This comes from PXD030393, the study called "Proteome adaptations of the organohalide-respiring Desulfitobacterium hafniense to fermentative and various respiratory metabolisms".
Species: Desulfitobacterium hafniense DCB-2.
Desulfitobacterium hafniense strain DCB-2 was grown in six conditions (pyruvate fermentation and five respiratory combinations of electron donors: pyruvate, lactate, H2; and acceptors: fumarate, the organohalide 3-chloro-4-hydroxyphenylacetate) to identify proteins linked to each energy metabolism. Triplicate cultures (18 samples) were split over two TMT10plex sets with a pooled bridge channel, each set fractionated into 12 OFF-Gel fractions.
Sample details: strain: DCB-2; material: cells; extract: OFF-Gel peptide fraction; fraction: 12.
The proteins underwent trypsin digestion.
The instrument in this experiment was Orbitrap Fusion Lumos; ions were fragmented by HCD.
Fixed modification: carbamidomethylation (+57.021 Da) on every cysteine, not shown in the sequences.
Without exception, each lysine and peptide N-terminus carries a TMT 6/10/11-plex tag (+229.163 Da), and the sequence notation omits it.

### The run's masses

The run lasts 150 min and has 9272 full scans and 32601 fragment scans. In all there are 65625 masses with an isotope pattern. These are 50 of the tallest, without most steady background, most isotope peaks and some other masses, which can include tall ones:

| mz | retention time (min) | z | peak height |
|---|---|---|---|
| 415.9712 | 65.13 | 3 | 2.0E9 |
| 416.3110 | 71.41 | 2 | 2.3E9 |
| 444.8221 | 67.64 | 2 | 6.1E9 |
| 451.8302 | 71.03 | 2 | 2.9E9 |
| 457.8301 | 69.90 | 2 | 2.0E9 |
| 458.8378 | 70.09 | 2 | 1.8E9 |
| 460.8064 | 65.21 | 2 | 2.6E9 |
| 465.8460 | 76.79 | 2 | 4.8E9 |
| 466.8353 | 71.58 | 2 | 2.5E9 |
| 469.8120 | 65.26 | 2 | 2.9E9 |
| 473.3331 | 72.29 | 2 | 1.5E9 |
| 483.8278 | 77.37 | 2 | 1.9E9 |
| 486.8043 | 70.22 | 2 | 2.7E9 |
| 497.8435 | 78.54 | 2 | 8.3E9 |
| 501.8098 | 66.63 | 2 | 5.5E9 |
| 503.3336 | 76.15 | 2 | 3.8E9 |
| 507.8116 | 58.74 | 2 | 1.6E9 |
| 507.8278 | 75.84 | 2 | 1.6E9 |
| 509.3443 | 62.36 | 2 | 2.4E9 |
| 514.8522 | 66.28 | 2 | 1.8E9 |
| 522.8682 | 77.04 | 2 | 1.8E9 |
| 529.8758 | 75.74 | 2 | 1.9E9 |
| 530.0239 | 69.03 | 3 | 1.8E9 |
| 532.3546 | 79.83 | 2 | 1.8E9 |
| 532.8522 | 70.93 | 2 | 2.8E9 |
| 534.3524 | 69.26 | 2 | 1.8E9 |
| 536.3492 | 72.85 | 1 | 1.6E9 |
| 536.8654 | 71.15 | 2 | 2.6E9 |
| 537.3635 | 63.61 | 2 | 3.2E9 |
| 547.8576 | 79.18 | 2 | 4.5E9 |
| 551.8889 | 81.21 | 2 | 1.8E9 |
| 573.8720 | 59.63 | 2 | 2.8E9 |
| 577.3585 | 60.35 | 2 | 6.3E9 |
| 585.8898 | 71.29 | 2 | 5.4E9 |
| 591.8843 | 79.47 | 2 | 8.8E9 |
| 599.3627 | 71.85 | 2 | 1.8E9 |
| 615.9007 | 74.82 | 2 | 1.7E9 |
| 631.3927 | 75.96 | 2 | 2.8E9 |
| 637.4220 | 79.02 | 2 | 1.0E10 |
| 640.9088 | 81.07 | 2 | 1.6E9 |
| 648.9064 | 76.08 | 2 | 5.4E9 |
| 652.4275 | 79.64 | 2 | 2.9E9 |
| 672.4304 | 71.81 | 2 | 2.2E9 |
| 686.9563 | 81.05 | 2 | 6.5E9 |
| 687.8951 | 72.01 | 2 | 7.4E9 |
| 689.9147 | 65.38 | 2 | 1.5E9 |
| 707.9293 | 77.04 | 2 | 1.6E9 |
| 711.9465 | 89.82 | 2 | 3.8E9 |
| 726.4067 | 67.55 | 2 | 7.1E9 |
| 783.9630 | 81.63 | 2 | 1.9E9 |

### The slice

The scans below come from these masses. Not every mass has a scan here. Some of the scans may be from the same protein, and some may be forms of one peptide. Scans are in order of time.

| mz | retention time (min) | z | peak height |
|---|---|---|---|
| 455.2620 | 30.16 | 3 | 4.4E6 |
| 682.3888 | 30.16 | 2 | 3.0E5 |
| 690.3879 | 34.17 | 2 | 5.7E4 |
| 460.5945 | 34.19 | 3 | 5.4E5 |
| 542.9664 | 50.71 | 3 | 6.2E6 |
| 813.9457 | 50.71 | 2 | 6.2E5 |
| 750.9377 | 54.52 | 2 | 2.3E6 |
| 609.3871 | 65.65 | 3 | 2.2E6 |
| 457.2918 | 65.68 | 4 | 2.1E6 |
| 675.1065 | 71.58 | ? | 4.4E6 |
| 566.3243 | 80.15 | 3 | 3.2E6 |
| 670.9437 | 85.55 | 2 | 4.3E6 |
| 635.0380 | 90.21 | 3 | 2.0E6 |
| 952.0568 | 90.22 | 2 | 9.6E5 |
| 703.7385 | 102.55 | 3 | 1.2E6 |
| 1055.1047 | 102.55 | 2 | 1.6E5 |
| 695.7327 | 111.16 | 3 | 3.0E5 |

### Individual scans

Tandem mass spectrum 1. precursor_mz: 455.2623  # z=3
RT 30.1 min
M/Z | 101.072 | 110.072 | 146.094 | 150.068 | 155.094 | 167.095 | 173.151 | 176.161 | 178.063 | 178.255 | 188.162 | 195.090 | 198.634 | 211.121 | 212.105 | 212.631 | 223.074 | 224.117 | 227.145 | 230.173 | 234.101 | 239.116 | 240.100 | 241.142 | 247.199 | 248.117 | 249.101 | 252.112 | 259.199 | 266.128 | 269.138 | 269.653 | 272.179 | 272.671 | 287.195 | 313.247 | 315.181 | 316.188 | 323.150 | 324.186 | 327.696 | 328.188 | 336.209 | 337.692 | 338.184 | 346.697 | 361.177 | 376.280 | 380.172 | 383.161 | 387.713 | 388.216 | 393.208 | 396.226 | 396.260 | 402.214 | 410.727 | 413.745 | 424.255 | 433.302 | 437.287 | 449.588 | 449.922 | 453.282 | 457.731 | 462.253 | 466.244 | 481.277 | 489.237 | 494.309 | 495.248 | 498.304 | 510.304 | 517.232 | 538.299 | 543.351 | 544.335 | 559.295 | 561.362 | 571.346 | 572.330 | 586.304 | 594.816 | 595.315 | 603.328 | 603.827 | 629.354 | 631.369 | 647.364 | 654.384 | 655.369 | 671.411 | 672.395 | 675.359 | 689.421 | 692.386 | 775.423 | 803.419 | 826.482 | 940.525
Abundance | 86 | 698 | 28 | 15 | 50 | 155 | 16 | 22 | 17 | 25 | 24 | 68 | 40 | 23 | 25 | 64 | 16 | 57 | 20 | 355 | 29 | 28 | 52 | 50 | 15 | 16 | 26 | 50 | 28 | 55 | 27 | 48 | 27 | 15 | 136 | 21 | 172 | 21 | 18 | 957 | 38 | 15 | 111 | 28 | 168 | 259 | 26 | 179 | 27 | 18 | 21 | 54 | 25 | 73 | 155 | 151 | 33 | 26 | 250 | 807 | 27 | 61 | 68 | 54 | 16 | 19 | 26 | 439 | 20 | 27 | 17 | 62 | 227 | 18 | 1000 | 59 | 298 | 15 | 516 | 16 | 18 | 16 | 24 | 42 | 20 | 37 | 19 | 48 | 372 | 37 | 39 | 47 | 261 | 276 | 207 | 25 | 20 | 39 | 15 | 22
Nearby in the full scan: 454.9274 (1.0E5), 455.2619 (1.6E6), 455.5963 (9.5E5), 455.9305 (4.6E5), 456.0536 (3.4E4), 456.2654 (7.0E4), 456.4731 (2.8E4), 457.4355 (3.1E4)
Peak identities:
538.299,b4
433.302,y2
110.072,Imm-H
561.362,y3
481.277,b3
647.364,a5
230.173,intact tag
544.335,y3-NH3
675.359,b5
672.395,y4-NH3
424.255,b2
510.304,a4
689.421,y4
376.280,y1
338.184,b5++
167.095,internal HG-CO
396.260,a2
402.214,b6++
287.195,b1
101.072,Imm-Q
195.090,internal HG
449.922,p-NH3+++ M+1
212.631,b2++
449.588,p-NH3+++
543.351,y3-H2O
266.128,internal HQ
453.282,a3
252.112,internal HGG
241.142,b3++
269.653,b4++
671.411,y4-H2O
803.419,b6
259.199,a1
380.172,internal GGHQ
413.745,y5++
466.244,b7++
393.208,b6-H2O++
940.525,y7
775.423,a6
462.253,y7-NH3++
323.150,internal GHQ
457.731,b7-NH3++
272.671,y3-NH3++
826.482,y5
Putative peptide: GHGGHQQGK
Confidence: 99%
Lower-ranked matches: none in contention
Protein: Precorrin-3B C17-methyltransferase (Dhaf_1300, B8G238)

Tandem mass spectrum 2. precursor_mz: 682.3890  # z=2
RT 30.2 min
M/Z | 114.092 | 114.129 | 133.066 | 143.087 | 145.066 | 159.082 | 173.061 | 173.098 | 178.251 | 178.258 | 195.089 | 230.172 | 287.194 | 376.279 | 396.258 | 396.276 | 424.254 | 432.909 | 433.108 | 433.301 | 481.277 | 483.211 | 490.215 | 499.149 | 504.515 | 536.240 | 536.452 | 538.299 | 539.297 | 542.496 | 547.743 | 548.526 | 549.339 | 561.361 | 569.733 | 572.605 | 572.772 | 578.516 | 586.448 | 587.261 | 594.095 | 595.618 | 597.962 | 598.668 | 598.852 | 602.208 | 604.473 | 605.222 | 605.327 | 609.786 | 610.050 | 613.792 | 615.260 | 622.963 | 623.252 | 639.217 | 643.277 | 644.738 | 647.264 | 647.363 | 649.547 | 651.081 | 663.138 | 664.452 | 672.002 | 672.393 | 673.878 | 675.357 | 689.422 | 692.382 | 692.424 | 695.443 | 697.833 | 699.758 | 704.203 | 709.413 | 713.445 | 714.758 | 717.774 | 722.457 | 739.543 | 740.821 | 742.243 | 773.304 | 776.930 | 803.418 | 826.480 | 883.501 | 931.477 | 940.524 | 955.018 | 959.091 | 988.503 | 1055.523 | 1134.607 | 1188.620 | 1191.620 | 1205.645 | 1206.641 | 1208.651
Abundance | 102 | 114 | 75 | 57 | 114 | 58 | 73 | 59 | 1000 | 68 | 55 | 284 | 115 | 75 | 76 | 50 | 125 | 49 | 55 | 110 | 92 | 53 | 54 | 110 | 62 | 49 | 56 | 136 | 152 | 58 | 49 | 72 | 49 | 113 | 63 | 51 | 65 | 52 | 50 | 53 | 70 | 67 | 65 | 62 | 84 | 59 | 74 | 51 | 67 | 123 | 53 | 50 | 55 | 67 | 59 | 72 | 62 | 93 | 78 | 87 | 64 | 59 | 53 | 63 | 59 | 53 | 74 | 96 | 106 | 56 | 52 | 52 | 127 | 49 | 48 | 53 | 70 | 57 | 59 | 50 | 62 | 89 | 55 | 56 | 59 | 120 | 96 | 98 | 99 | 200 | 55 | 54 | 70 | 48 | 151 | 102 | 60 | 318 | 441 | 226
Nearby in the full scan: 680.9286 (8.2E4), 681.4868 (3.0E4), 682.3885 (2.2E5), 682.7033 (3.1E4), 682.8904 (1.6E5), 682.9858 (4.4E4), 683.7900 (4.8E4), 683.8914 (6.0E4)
The same neutral mass as scan 1, in a different charge state and at about the same time. Recurring here: scan 1's b5, b6, y1, y2, y3, y4, y5 and y7.
Peak identities:
230.172,intact tag
940.524,y7
539.297,y8++
538.299,b4
424.254,b2
803.418,b6
287.194,b1
561.361,y3
433.301,y2
689.422,y4
931.477,b7
883.501,y6
675.357,b5
826.480,y5
481.277,b3
647.363,a5
396.258,a2
376.279,y1
673.878,p-NH3++
988.503,b8
672.393,y4-NH3
Putative peptide: GHGGHQQGK
Confidence: 99%
Lower-ranked matches: none in contention
Protein: Precorrin-3B C17-methyltransferase (Dhaf_1300, B8G238)

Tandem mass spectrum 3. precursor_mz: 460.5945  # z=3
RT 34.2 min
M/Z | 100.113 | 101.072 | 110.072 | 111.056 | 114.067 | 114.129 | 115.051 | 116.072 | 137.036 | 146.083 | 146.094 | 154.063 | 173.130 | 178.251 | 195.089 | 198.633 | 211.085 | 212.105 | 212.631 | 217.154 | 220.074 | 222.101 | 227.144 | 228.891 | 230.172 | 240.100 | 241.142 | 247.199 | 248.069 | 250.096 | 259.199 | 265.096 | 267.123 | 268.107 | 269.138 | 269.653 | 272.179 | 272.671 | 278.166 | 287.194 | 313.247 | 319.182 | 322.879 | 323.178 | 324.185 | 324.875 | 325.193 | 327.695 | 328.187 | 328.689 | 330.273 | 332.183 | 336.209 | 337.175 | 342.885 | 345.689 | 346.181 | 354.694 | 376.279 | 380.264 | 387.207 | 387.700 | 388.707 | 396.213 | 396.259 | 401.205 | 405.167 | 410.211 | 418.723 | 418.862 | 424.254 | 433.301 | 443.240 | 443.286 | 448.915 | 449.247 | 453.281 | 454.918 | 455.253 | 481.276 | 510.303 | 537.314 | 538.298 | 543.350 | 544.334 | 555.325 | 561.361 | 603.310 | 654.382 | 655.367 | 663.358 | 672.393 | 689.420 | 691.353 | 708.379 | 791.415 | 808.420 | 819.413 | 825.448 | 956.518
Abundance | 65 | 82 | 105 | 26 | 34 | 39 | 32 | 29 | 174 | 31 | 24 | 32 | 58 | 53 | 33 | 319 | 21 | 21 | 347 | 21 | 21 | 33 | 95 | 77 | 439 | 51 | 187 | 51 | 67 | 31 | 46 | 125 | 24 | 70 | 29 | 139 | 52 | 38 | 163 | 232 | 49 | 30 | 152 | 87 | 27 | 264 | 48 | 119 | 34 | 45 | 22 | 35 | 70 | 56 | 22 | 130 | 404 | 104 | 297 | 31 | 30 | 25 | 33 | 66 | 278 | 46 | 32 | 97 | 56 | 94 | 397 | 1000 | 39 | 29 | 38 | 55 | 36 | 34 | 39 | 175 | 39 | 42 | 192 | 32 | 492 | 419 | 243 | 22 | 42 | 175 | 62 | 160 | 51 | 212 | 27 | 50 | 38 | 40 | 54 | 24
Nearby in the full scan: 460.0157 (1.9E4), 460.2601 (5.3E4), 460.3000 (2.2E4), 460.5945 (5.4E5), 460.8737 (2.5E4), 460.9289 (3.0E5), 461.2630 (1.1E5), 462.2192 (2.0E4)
Compared with scan 1, this peptide measures about 16.00 Da heavier. Recurring here: scan 1's b3, b3++, b4, b4++, y1, y2, y3 and y4. Moved by the same mass, divided by the ion's charge: scan 1's b5 to 691.353, b5++ to 346.181, b6 to 819.413, b6++ to 410.211, y7 to 956.518.
Peak identities:
433.301,y2
544.334,y3-NH3
230.172,intact tag
346.181,b5++
424.254,b2
212.631,b2++
376.279,y1
396.259,a2
561.361,y3
287.194,b1
691.353,b5
538.298,b4
241.142,b3++
481.276,b3
672.393,y4-NH3
269.653,b4++
110.072,Imm-H
410.211,b6++
101.072,Imm-Q
268.107,internal GGH(+15.99)
663.358,a5
337.175,b5-H2O++
825.448,y5-NH3
689.420,y4
791.415,a6
401.205,b6-H2O++
259.199,a1
819.413,b6
455.253,p-NH3+++ M+1
510.303,a4
272.671,y3-NH3++
453.281,a3
454.918,p-NH3+++
195.089,internal HG
405.167,internal HGGH(+15.99)
543.350,y3-H2O
115.051,internal GG
956.518,y7
217.154,y2++
211.085,internal GH(+15.99)
Putative peptide: GHGGH(+15.99)QQGK
Confidence: 90%
Lower-ranked matches: none in contention
Protein: Precorrin-3B C17-methyltransferase (Dhaf_1300, B8G238)

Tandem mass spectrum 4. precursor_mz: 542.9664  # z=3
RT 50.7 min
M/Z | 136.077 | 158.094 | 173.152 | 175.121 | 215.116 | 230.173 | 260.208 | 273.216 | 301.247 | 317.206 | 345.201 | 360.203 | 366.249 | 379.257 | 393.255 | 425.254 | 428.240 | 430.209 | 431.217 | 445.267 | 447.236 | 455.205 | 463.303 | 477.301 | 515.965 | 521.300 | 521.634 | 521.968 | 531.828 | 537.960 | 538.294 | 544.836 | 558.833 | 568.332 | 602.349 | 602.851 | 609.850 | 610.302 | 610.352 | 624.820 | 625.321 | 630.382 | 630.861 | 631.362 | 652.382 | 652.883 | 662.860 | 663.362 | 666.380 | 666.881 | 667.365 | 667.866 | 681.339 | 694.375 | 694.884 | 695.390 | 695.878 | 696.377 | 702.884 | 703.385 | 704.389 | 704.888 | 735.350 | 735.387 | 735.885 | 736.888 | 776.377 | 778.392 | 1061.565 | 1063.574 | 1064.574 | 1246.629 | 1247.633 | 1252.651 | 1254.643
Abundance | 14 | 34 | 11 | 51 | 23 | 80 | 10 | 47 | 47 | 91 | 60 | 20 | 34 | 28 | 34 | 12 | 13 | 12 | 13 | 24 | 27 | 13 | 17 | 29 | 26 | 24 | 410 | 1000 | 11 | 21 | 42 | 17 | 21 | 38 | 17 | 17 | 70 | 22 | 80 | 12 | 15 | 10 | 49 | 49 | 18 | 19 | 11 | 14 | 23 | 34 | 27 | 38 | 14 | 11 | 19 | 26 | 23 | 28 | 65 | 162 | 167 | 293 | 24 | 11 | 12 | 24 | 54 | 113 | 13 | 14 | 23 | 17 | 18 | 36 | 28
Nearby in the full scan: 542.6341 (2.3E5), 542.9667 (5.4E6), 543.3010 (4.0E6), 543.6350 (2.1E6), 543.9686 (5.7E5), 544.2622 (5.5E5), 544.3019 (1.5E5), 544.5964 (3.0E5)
Peak identities:
521.634,p-CH4SO+++
778.392,y8
317.206,a1
230.173,intact tag
345.201,b1
175.121,y1
568.332,y9++
158.094,y1-NH3
447.236,y5
215.116,y2-NH3
610.302,y6
360.203,y4
136.077,Imm-Y
681.339,y7
663.362,b8++ M+1
428.240,b2-CH4SO
430.209,y5-NH3
425.254,b3++
662.860,b8++
Putative peptide: DM(+15.99)KPAYSGAGR
Confidence: 90%
Lower-ranked matches: none in contention
Protein: Radical SAM domain protein (Dhaf_1926, B8FR51)

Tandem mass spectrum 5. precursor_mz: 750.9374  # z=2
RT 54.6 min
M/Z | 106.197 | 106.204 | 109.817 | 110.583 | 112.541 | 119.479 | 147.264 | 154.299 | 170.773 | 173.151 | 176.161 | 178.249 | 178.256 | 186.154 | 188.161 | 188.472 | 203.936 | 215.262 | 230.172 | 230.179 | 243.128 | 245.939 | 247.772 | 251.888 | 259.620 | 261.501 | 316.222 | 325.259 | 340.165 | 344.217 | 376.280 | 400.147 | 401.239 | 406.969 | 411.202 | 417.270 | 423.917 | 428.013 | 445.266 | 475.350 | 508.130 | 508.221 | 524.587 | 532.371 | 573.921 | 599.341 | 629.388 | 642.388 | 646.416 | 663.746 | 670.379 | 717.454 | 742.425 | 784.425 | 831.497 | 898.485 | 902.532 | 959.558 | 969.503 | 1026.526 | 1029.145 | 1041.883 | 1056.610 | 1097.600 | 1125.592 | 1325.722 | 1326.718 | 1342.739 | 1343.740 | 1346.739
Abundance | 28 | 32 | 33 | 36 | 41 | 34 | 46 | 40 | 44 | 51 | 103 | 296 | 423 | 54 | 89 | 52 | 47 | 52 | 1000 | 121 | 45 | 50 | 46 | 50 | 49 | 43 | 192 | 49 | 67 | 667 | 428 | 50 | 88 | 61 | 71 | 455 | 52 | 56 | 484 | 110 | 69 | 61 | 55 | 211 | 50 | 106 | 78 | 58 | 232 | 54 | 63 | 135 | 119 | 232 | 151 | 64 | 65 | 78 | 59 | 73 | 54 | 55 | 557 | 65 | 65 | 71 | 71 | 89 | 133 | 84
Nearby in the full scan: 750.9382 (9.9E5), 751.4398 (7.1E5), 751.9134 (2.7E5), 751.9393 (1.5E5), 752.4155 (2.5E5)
Peak identities:
230.172,intact tag
344.217,b1
1056.610,y9
445.266,b2
417.270,a2
376.280,y1
784.425,b6
646.416,y4
532.371,y3
316.222,a1
831.497,y6
717.454,y5
742.425,p-NH3++
475.350,y2
599.341,b4
959.558,y8
629.388,y4-NH3
1026.526,b9
411.202,internal PGANA
340.165,internal PGAN
1125.592,b10
1097.600,a10
902.532,y7
670.379,b5
969.503,b8
642.388,a5
Putative peptide: NTPGANANGVK
Confidence: 99%
Lower-ranked matches: none in contention
Protein: D-3-phosphoglycerate dehydrogenase (Dhaf_4578, B8FWT1)

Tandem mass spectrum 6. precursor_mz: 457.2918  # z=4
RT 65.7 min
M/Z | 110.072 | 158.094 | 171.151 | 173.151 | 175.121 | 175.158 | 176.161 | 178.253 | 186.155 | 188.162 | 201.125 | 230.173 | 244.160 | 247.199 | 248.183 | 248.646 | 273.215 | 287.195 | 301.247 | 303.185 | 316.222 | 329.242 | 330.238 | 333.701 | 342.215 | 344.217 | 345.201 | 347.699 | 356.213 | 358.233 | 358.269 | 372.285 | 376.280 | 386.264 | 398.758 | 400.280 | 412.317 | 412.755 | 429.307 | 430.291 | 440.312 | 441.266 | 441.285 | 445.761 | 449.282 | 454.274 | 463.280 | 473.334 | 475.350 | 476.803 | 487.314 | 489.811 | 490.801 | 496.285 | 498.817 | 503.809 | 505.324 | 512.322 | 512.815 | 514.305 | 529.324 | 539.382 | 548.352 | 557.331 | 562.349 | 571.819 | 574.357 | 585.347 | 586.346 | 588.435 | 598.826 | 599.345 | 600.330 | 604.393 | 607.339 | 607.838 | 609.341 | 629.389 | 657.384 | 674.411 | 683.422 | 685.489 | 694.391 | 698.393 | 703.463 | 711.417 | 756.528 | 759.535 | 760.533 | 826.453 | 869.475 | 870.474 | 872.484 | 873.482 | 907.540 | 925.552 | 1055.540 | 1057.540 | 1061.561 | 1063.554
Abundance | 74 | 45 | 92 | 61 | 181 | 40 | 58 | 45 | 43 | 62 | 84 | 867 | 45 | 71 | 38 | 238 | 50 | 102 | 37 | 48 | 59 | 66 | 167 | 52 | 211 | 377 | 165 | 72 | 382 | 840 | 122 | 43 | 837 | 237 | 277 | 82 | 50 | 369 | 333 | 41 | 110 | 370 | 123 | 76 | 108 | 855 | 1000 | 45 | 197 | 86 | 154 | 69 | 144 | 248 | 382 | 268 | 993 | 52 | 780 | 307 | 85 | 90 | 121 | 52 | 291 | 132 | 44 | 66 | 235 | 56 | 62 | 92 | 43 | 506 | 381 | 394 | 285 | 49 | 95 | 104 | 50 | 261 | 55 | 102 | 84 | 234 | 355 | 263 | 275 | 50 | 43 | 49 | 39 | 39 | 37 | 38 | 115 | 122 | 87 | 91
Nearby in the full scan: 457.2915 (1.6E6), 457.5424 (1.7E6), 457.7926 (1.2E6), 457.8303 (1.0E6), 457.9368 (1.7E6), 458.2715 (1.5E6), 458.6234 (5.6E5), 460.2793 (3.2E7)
Peak identities:
463.280,b6++
505.324,y2
230.173,intact tag
454.274,b6-H2O++
376.280,y1
512.815,b7++
604.393,y3
356.213,b4++
412.755,b5++
562.349,b8++
503.809,b7-H2O++
711.417,b4
342.215,b7+++
487.314,y2-H2O
441.285,b10+++
358.269,y1-H2O
703.463,y4
201.125,internal TV
110.072,Imm-H
347.699,b4-NH3++
694.391,b4-NH3
557.331,b3-NH3
683.422,a4
244.160,y2-H2O++
574.357,b3
925.552,b6
907.540,b6-H2O
Putative peptide: RTSHITVVVVEK
Confidence: 99%
Lower-ranked matches: none in contention
Protein: Large ribosomal subunit protein uL22 (rplV, B8G1X1)

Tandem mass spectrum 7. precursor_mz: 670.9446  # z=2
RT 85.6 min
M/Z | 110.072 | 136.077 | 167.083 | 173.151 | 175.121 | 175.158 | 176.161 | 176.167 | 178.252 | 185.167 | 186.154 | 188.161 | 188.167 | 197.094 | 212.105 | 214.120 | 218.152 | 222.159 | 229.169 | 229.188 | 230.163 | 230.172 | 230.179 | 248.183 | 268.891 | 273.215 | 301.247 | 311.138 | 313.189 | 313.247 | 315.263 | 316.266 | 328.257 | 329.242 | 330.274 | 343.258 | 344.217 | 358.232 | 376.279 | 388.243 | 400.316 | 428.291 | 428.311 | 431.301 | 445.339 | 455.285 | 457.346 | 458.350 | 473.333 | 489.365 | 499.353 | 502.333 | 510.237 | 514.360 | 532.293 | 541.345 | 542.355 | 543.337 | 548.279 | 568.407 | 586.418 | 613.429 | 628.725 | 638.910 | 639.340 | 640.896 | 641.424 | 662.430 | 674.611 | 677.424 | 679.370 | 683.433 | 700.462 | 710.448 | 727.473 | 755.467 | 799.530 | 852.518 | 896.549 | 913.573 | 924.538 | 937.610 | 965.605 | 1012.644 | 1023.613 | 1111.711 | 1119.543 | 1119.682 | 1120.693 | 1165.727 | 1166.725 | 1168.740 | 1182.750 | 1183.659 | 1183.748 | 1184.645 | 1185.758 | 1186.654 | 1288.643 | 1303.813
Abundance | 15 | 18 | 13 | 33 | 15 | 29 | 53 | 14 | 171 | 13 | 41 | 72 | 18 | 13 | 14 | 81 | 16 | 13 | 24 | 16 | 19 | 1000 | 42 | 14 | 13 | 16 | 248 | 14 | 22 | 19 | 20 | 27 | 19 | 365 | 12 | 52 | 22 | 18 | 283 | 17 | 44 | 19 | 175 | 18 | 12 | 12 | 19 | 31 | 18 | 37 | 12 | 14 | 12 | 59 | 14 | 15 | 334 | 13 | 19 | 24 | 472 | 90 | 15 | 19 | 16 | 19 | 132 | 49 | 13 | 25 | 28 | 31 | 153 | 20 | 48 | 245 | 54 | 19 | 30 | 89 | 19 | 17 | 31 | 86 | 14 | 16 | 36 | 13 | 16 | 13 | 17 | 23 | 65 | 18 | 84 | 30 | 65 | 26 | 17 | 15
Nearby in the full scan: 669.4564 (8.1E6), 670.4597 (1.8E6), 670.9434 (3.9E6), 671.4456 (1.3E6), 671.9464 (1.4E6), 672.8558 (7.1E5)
Peak identities:
230.172,intact tag
586.418,y3
329.242,b1
542.355,b3
376.279,y1
301.247,a1
755.467,b5
428.311,b2
700.462,y4
641.424,b4
613.429,a4
913.573,y6
1012.644,y7
214.120,internal VN
514.360,a3
799.530,y5
662.430,p-NH3++
727.473,a5
400.316,a2
489.365,y2
683.433,y4-NH3
965.605,b7
896.549,y6-NH3
568.407,y3-H2O
313.189,internal VNV
852.518,b6
937.610,a7
212.105,internal NP
Putative peptide: VVNVNPLK
Confidence: 99%
Lower-ranked matches: none in contention
Protein: DUF2577 domain-containing protein (Dhaf_4810, B8FZ53)

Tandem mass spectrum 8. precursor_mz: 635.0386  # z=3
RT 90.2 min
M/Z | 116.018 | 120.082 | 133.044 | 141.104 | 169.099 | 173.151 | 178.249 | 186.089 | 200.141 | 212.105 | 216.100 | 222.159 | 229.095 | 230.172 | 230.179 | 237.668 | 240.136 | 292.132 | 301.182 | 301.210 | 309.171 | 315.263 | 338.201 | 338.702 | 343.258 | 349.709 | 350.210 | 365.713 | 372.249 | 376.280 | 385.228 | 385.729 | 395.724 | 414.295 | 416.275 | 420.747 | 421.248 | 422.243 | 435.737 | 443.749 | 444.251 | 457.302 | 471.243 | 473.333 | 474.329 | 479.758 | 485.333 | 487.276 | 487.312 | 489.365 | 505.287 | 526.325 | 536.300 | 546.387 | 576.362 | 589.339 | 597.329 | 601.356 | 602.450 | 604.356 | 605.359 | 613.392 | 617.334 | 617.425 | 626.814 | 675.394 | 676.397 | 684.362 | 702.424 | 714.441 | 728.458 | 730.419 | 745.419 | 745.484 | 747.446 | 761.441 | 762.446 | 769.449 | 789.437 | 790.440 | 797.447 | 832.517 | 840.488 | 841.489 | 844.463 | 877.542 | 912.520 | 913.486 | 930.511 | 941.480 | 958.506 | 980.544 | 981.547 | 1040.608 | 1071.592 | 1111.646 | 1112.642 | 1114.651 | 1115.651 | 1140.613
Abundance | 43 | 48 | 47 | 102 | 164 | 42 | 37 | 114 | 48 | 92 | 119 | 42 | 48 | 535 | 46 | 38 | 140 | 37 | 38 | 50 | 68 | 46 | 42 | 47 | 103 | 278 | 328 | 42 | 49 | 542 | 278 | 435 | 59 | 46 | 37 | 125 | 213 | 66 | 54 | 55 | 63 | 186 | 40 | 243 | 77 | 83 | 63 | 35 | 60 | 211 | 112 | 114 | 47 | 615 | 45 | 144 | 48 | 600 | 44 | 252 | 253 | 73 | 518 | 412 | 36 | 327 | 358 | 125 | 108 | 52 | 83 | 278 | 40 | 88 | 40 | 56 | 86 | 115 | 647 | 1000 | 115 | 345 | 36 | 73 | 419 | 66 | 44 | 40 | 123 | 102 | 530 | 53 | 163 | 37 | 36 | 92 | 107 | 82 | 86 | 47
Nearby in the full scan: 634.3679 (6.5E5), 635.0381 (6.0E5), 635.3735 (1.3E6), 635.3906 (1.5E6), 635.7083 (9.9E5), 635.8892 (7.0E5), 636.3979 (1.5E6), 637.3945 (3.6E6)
Peak identities:
546.387,y3
376.280,y1
230.172,intact tag
958.506,b6
617.334,b3
844.463,b5
617.425,y4
832.517,y6
730.419,b4
489.365,y2
457.302,b2
589.339,a3
930.511,a6
702.424,a4
343.258,b1
941.480,b6-NH3
745.484,y5
728.458,y5-NH3
133.044,Imm-C(cam)
1140.613,b8-H2O
315.263,a1
1071.592,b7
Putative peptide: INCLNNISQAGLK
Confidence: 99%
Lower-ranked matches: none in contention
Protein: D-3-phosphoglycerate dehydrogenase (Dhaf_4578, B8FWT1)
Probably mixed in: YGFSLPK (2+), giving y2 473.333, b3 597.329, b4 684.362, b5 797.447, y6 877.542

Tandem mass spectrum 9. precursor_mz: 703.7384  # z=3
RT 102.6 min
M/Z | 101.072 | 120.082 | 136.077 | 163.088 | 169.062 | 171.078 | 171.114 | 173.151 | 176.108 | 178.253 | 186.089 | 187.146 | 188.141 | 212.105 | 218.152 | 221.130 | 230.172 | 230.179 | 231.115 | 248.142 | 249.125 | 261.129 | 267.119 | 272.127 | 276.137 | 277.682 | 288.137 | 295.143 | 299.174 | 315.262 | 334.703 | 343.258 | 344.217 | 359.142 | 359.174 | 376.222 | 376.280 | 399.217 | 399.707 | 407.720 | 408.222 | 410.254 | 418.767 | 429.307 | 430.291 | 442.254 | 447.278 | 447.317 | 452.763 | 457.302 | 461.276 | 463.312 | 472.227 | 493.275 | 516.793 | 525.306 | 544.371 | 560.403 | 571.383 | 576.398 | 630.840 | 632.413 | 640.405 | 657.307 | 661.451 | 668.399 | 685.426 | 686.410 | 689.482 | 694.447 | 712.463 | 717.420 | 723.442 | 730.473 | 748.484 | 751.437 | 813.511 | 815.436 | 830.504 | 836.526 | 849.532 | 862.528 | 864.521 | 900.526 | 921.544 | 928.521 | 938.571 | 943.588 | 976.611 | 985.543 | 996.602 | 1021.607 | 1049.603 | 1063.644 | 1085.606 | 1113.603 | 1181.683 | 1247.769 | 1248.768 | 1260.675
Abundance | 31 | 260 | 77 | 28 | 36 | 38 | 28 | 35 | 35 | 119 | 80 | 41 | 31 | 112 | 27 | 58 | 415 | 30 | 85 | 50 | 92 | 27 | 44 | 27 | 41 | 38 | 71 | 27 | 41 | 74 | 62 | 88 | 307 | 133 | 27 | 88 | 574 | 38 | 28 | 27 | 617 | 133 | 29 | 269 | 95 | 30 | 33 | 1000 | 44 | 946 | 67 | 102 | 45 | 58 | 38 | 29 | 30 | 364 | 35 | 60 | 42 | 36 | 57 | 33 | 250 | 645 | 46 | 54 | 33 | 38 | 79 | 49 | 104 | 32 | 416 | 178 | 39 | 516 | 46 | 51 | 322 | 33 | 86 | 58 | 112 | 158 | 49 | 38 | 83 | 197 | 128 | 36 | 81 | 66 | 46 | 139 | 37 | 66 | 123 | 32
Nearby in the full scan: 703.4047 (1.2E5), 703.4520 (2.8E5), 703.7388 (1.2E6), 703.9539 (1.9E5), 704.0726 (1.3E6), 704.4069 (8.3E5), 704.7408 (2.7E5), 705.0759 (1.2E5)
Peak identities:
447.317,y2
457.302,b2
668.399,b4
376.280,y1
815.436,b5
748.484,y5
230.172,intact tag
560.403,y3
849.532,y6
344.217,b1
429.307,a2
120.082,Imm-F
661.451,y4
985.543,b7
751.437,b5-CH4SO
928.521,b6
1113.603,b8
359.142,internal PNM(+15.99)
996.602,y7
212.105,internal PN
921.544,b7-CH4SO
430.291,y2-NH3
249.125,internal FT
864.521,b6-CH4SO
231.115,internal FT-H2O
1049.603,b8-CH4SO
186.089,internal GQ
900.526,a6
221.130,internal FT-CO
640.405,a4
248.142,internal QF-CO
1085.606,a8
472.227,internal IPNM(+15.99)
299.174,internal LGQ
276.137,internal QF
1181.683,y9
657.307,internal PNM(+15.99)LGQ
730.473,y5-H2O
1260.675,b9
101.072,Imm-Q
171.114,internal LG
261.129,internal M(+15.99)L
Putative peptide: NIPNM(+15.99)LGQFTSTLAK
Confidence: 99%
Lower-ranked matches: none in contention
Protein: D-3-phosphoglycerate dehydrogenase (Dhaf_4578, B8FWT1)

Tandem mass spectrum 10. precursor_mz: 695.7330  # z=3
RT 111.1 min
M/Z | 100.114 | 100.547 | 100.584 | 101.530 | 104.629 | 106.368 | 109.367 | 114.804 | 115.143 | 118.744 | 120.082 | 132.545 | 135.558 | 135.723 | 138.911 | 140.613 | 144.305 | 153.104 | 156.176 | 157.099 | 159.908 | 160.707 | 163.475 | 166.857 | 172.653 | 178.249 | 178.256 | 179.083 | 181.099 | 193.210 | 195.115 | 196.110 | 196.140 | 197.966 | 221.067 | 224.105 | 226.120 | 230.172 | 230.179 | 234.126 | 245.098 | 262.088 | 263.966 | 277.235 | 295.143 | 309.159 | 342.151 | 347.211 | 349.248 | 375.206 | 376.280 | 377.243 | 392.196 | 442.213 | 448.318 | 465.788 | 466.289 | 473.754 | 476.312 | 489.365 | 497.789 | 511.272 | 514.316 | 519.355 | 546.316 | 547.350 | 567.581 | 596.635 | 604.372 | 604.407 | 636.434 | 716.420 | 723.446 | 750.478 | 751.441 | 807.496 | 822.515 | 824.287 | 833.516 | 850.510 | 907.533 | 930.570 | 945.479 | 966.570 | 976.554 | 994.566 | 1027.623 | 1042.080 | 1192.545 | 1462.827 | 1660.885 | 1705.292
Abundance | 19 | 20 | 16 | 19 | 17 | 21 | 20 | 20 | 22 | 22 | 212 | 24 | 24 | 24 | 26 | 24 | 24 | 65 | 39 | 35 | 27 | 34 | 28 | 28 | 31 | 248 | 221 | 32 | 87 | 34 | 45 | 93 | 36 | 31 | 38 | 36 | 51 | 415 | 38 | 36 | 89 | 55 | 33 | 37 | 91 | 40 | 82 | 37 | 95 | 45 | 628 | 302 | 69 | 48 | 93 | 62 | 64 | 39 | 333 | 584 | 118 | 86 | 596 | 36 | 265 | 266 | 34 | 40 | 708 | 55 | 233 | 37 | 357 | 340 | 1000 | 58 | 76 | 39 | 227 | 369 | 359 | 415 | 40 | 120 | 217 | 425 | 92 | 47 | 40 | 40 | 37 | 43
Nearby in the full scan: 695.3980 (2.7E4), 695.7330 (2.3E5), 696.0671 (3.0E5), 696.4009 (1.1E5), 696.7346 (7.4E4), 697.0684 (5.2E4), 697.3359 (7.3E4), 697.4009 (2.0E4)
Peak identities:
751.441,b5
604.372,b4
376.280,y1
514.316,y7-CH4SO++
489.365,y2
994.566,b8
230.172,intact tag
930.570,y6-CH4SO
850.510,b6
907.533,b7
723.446,a5
750.478,y4
476.312,b2
377.243,b1
547.350,b3
546.316,y7++
636.434,y3
833.516,y5-CH4SO
976.554,b8-H2O
120.082,Imm-F
966.570,a8
497.789,y6++
349.248,a1
448.318,a2
1027.623,y7-CH4SO
245.098,internal PM(+15.99)
342.151,internal PPM(+15.99)
822.515,a6
466.289,y6-CH4SO++ M+1
465.788,y6-CH4SO++
262.088,internal M(+15.99)N
375.206,internal NFI
195.115,internal PP
519.355,a3
157.099,internal VG
Putative peptide: FVAGFVGSPPM(+15.99)NFIK
Confidence: 98%
Lower-ranked matches: none in contention
Protein: ABC transporter related (Dhaf_2630, B8FVE7)

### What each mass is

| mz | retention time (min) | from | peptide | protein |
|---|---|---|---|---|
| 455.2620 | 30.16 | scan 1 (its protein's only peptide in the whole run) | GHGGHQQGK | Precorrin-3B C17-methyltransferase (B8G238) (rests on one peptide) |
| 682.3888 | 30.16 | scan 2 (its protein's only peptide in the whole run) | GHGGHQQGK | Precorrin-3B C17-methyltransferase (B8G238) (rests on one peptide) |
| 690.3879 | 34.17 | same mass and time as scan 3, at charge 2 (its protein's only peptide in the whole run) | GHGGH(+15.99)QQGK | Precorrin-3B C17-methyltransferase (B8G238) (rests on one peptide) |
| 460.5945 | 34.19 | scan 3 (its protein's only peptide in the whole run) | GHGGH(+15.99)QQGK | Precorrin-3B C17-methyltransferase (B8G238) (rests on one peptide) |
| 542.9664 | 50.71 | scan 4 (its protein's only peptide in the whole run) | DM(+15.99)KPAYSGAGR | Radical SAM domain protein (B8FR51) (rests on one peptide) |
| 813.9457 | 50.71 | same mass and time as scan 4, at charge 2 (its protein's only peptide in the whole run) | DM(+15.99)KPAYSGAGR | Radical SAM domain protein (B8FR51) (rests on one peptide) |
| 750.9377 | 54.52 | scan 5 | NTPGANANGVK | D-3-phosphoglycerate dehydrogenase (B8FWT1) |
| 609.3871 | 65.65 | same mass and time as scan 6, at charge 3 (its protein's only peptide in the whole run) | RTSHITVVVVEK | rplV (rests on one peptide) |
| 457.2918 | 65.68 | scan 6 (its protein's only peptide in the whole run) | RTSHITVVVVEK | rplV (rests on one peptide) |
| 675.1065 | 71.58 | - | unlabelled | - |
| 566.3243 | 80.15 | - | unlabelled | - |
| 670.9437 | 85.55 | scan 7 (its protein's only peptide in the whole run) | VVNVNPLK | DUF2577 domain-containing protein (B8FZ53) (rests on one peptide) |
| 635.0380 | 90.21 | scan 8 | INCLNNISQAGLK | D-3-phosphoglycerate dehydrogenase (B8FWT1) |
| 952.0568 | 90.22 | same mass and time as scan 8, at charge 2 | INCLNNISQAGLK | D-3-phosphoglycerate dehydrogenase (B8FWT1) |
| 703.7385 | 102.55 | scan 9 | NIPNM(+15.99)LGQFTSTLAK | D-3-phosphoglycerate dehydrogenase (B8FWT1) |
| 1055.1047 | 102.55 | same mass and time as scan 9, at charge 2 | NIPNM(+15.99)LGQFTSTLAK | D-3-phosphoglycerate dehydrogenase (B8FWT1) |
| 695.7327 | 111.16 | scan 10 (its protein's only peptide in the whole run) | FVAGFVGSPPM(+15.99)NFIK | ABC transporter related (B8FVE7) (rests on one peptide) |

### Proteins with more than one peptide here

- Scans 5, 8 and 9: 3 peptides of D-3-phosphoglycerate dehydrogenase (Dhaf_4578, B8FWT1). These scans cover residues 4-16, 77-87 and 325-339 of its 387 residues.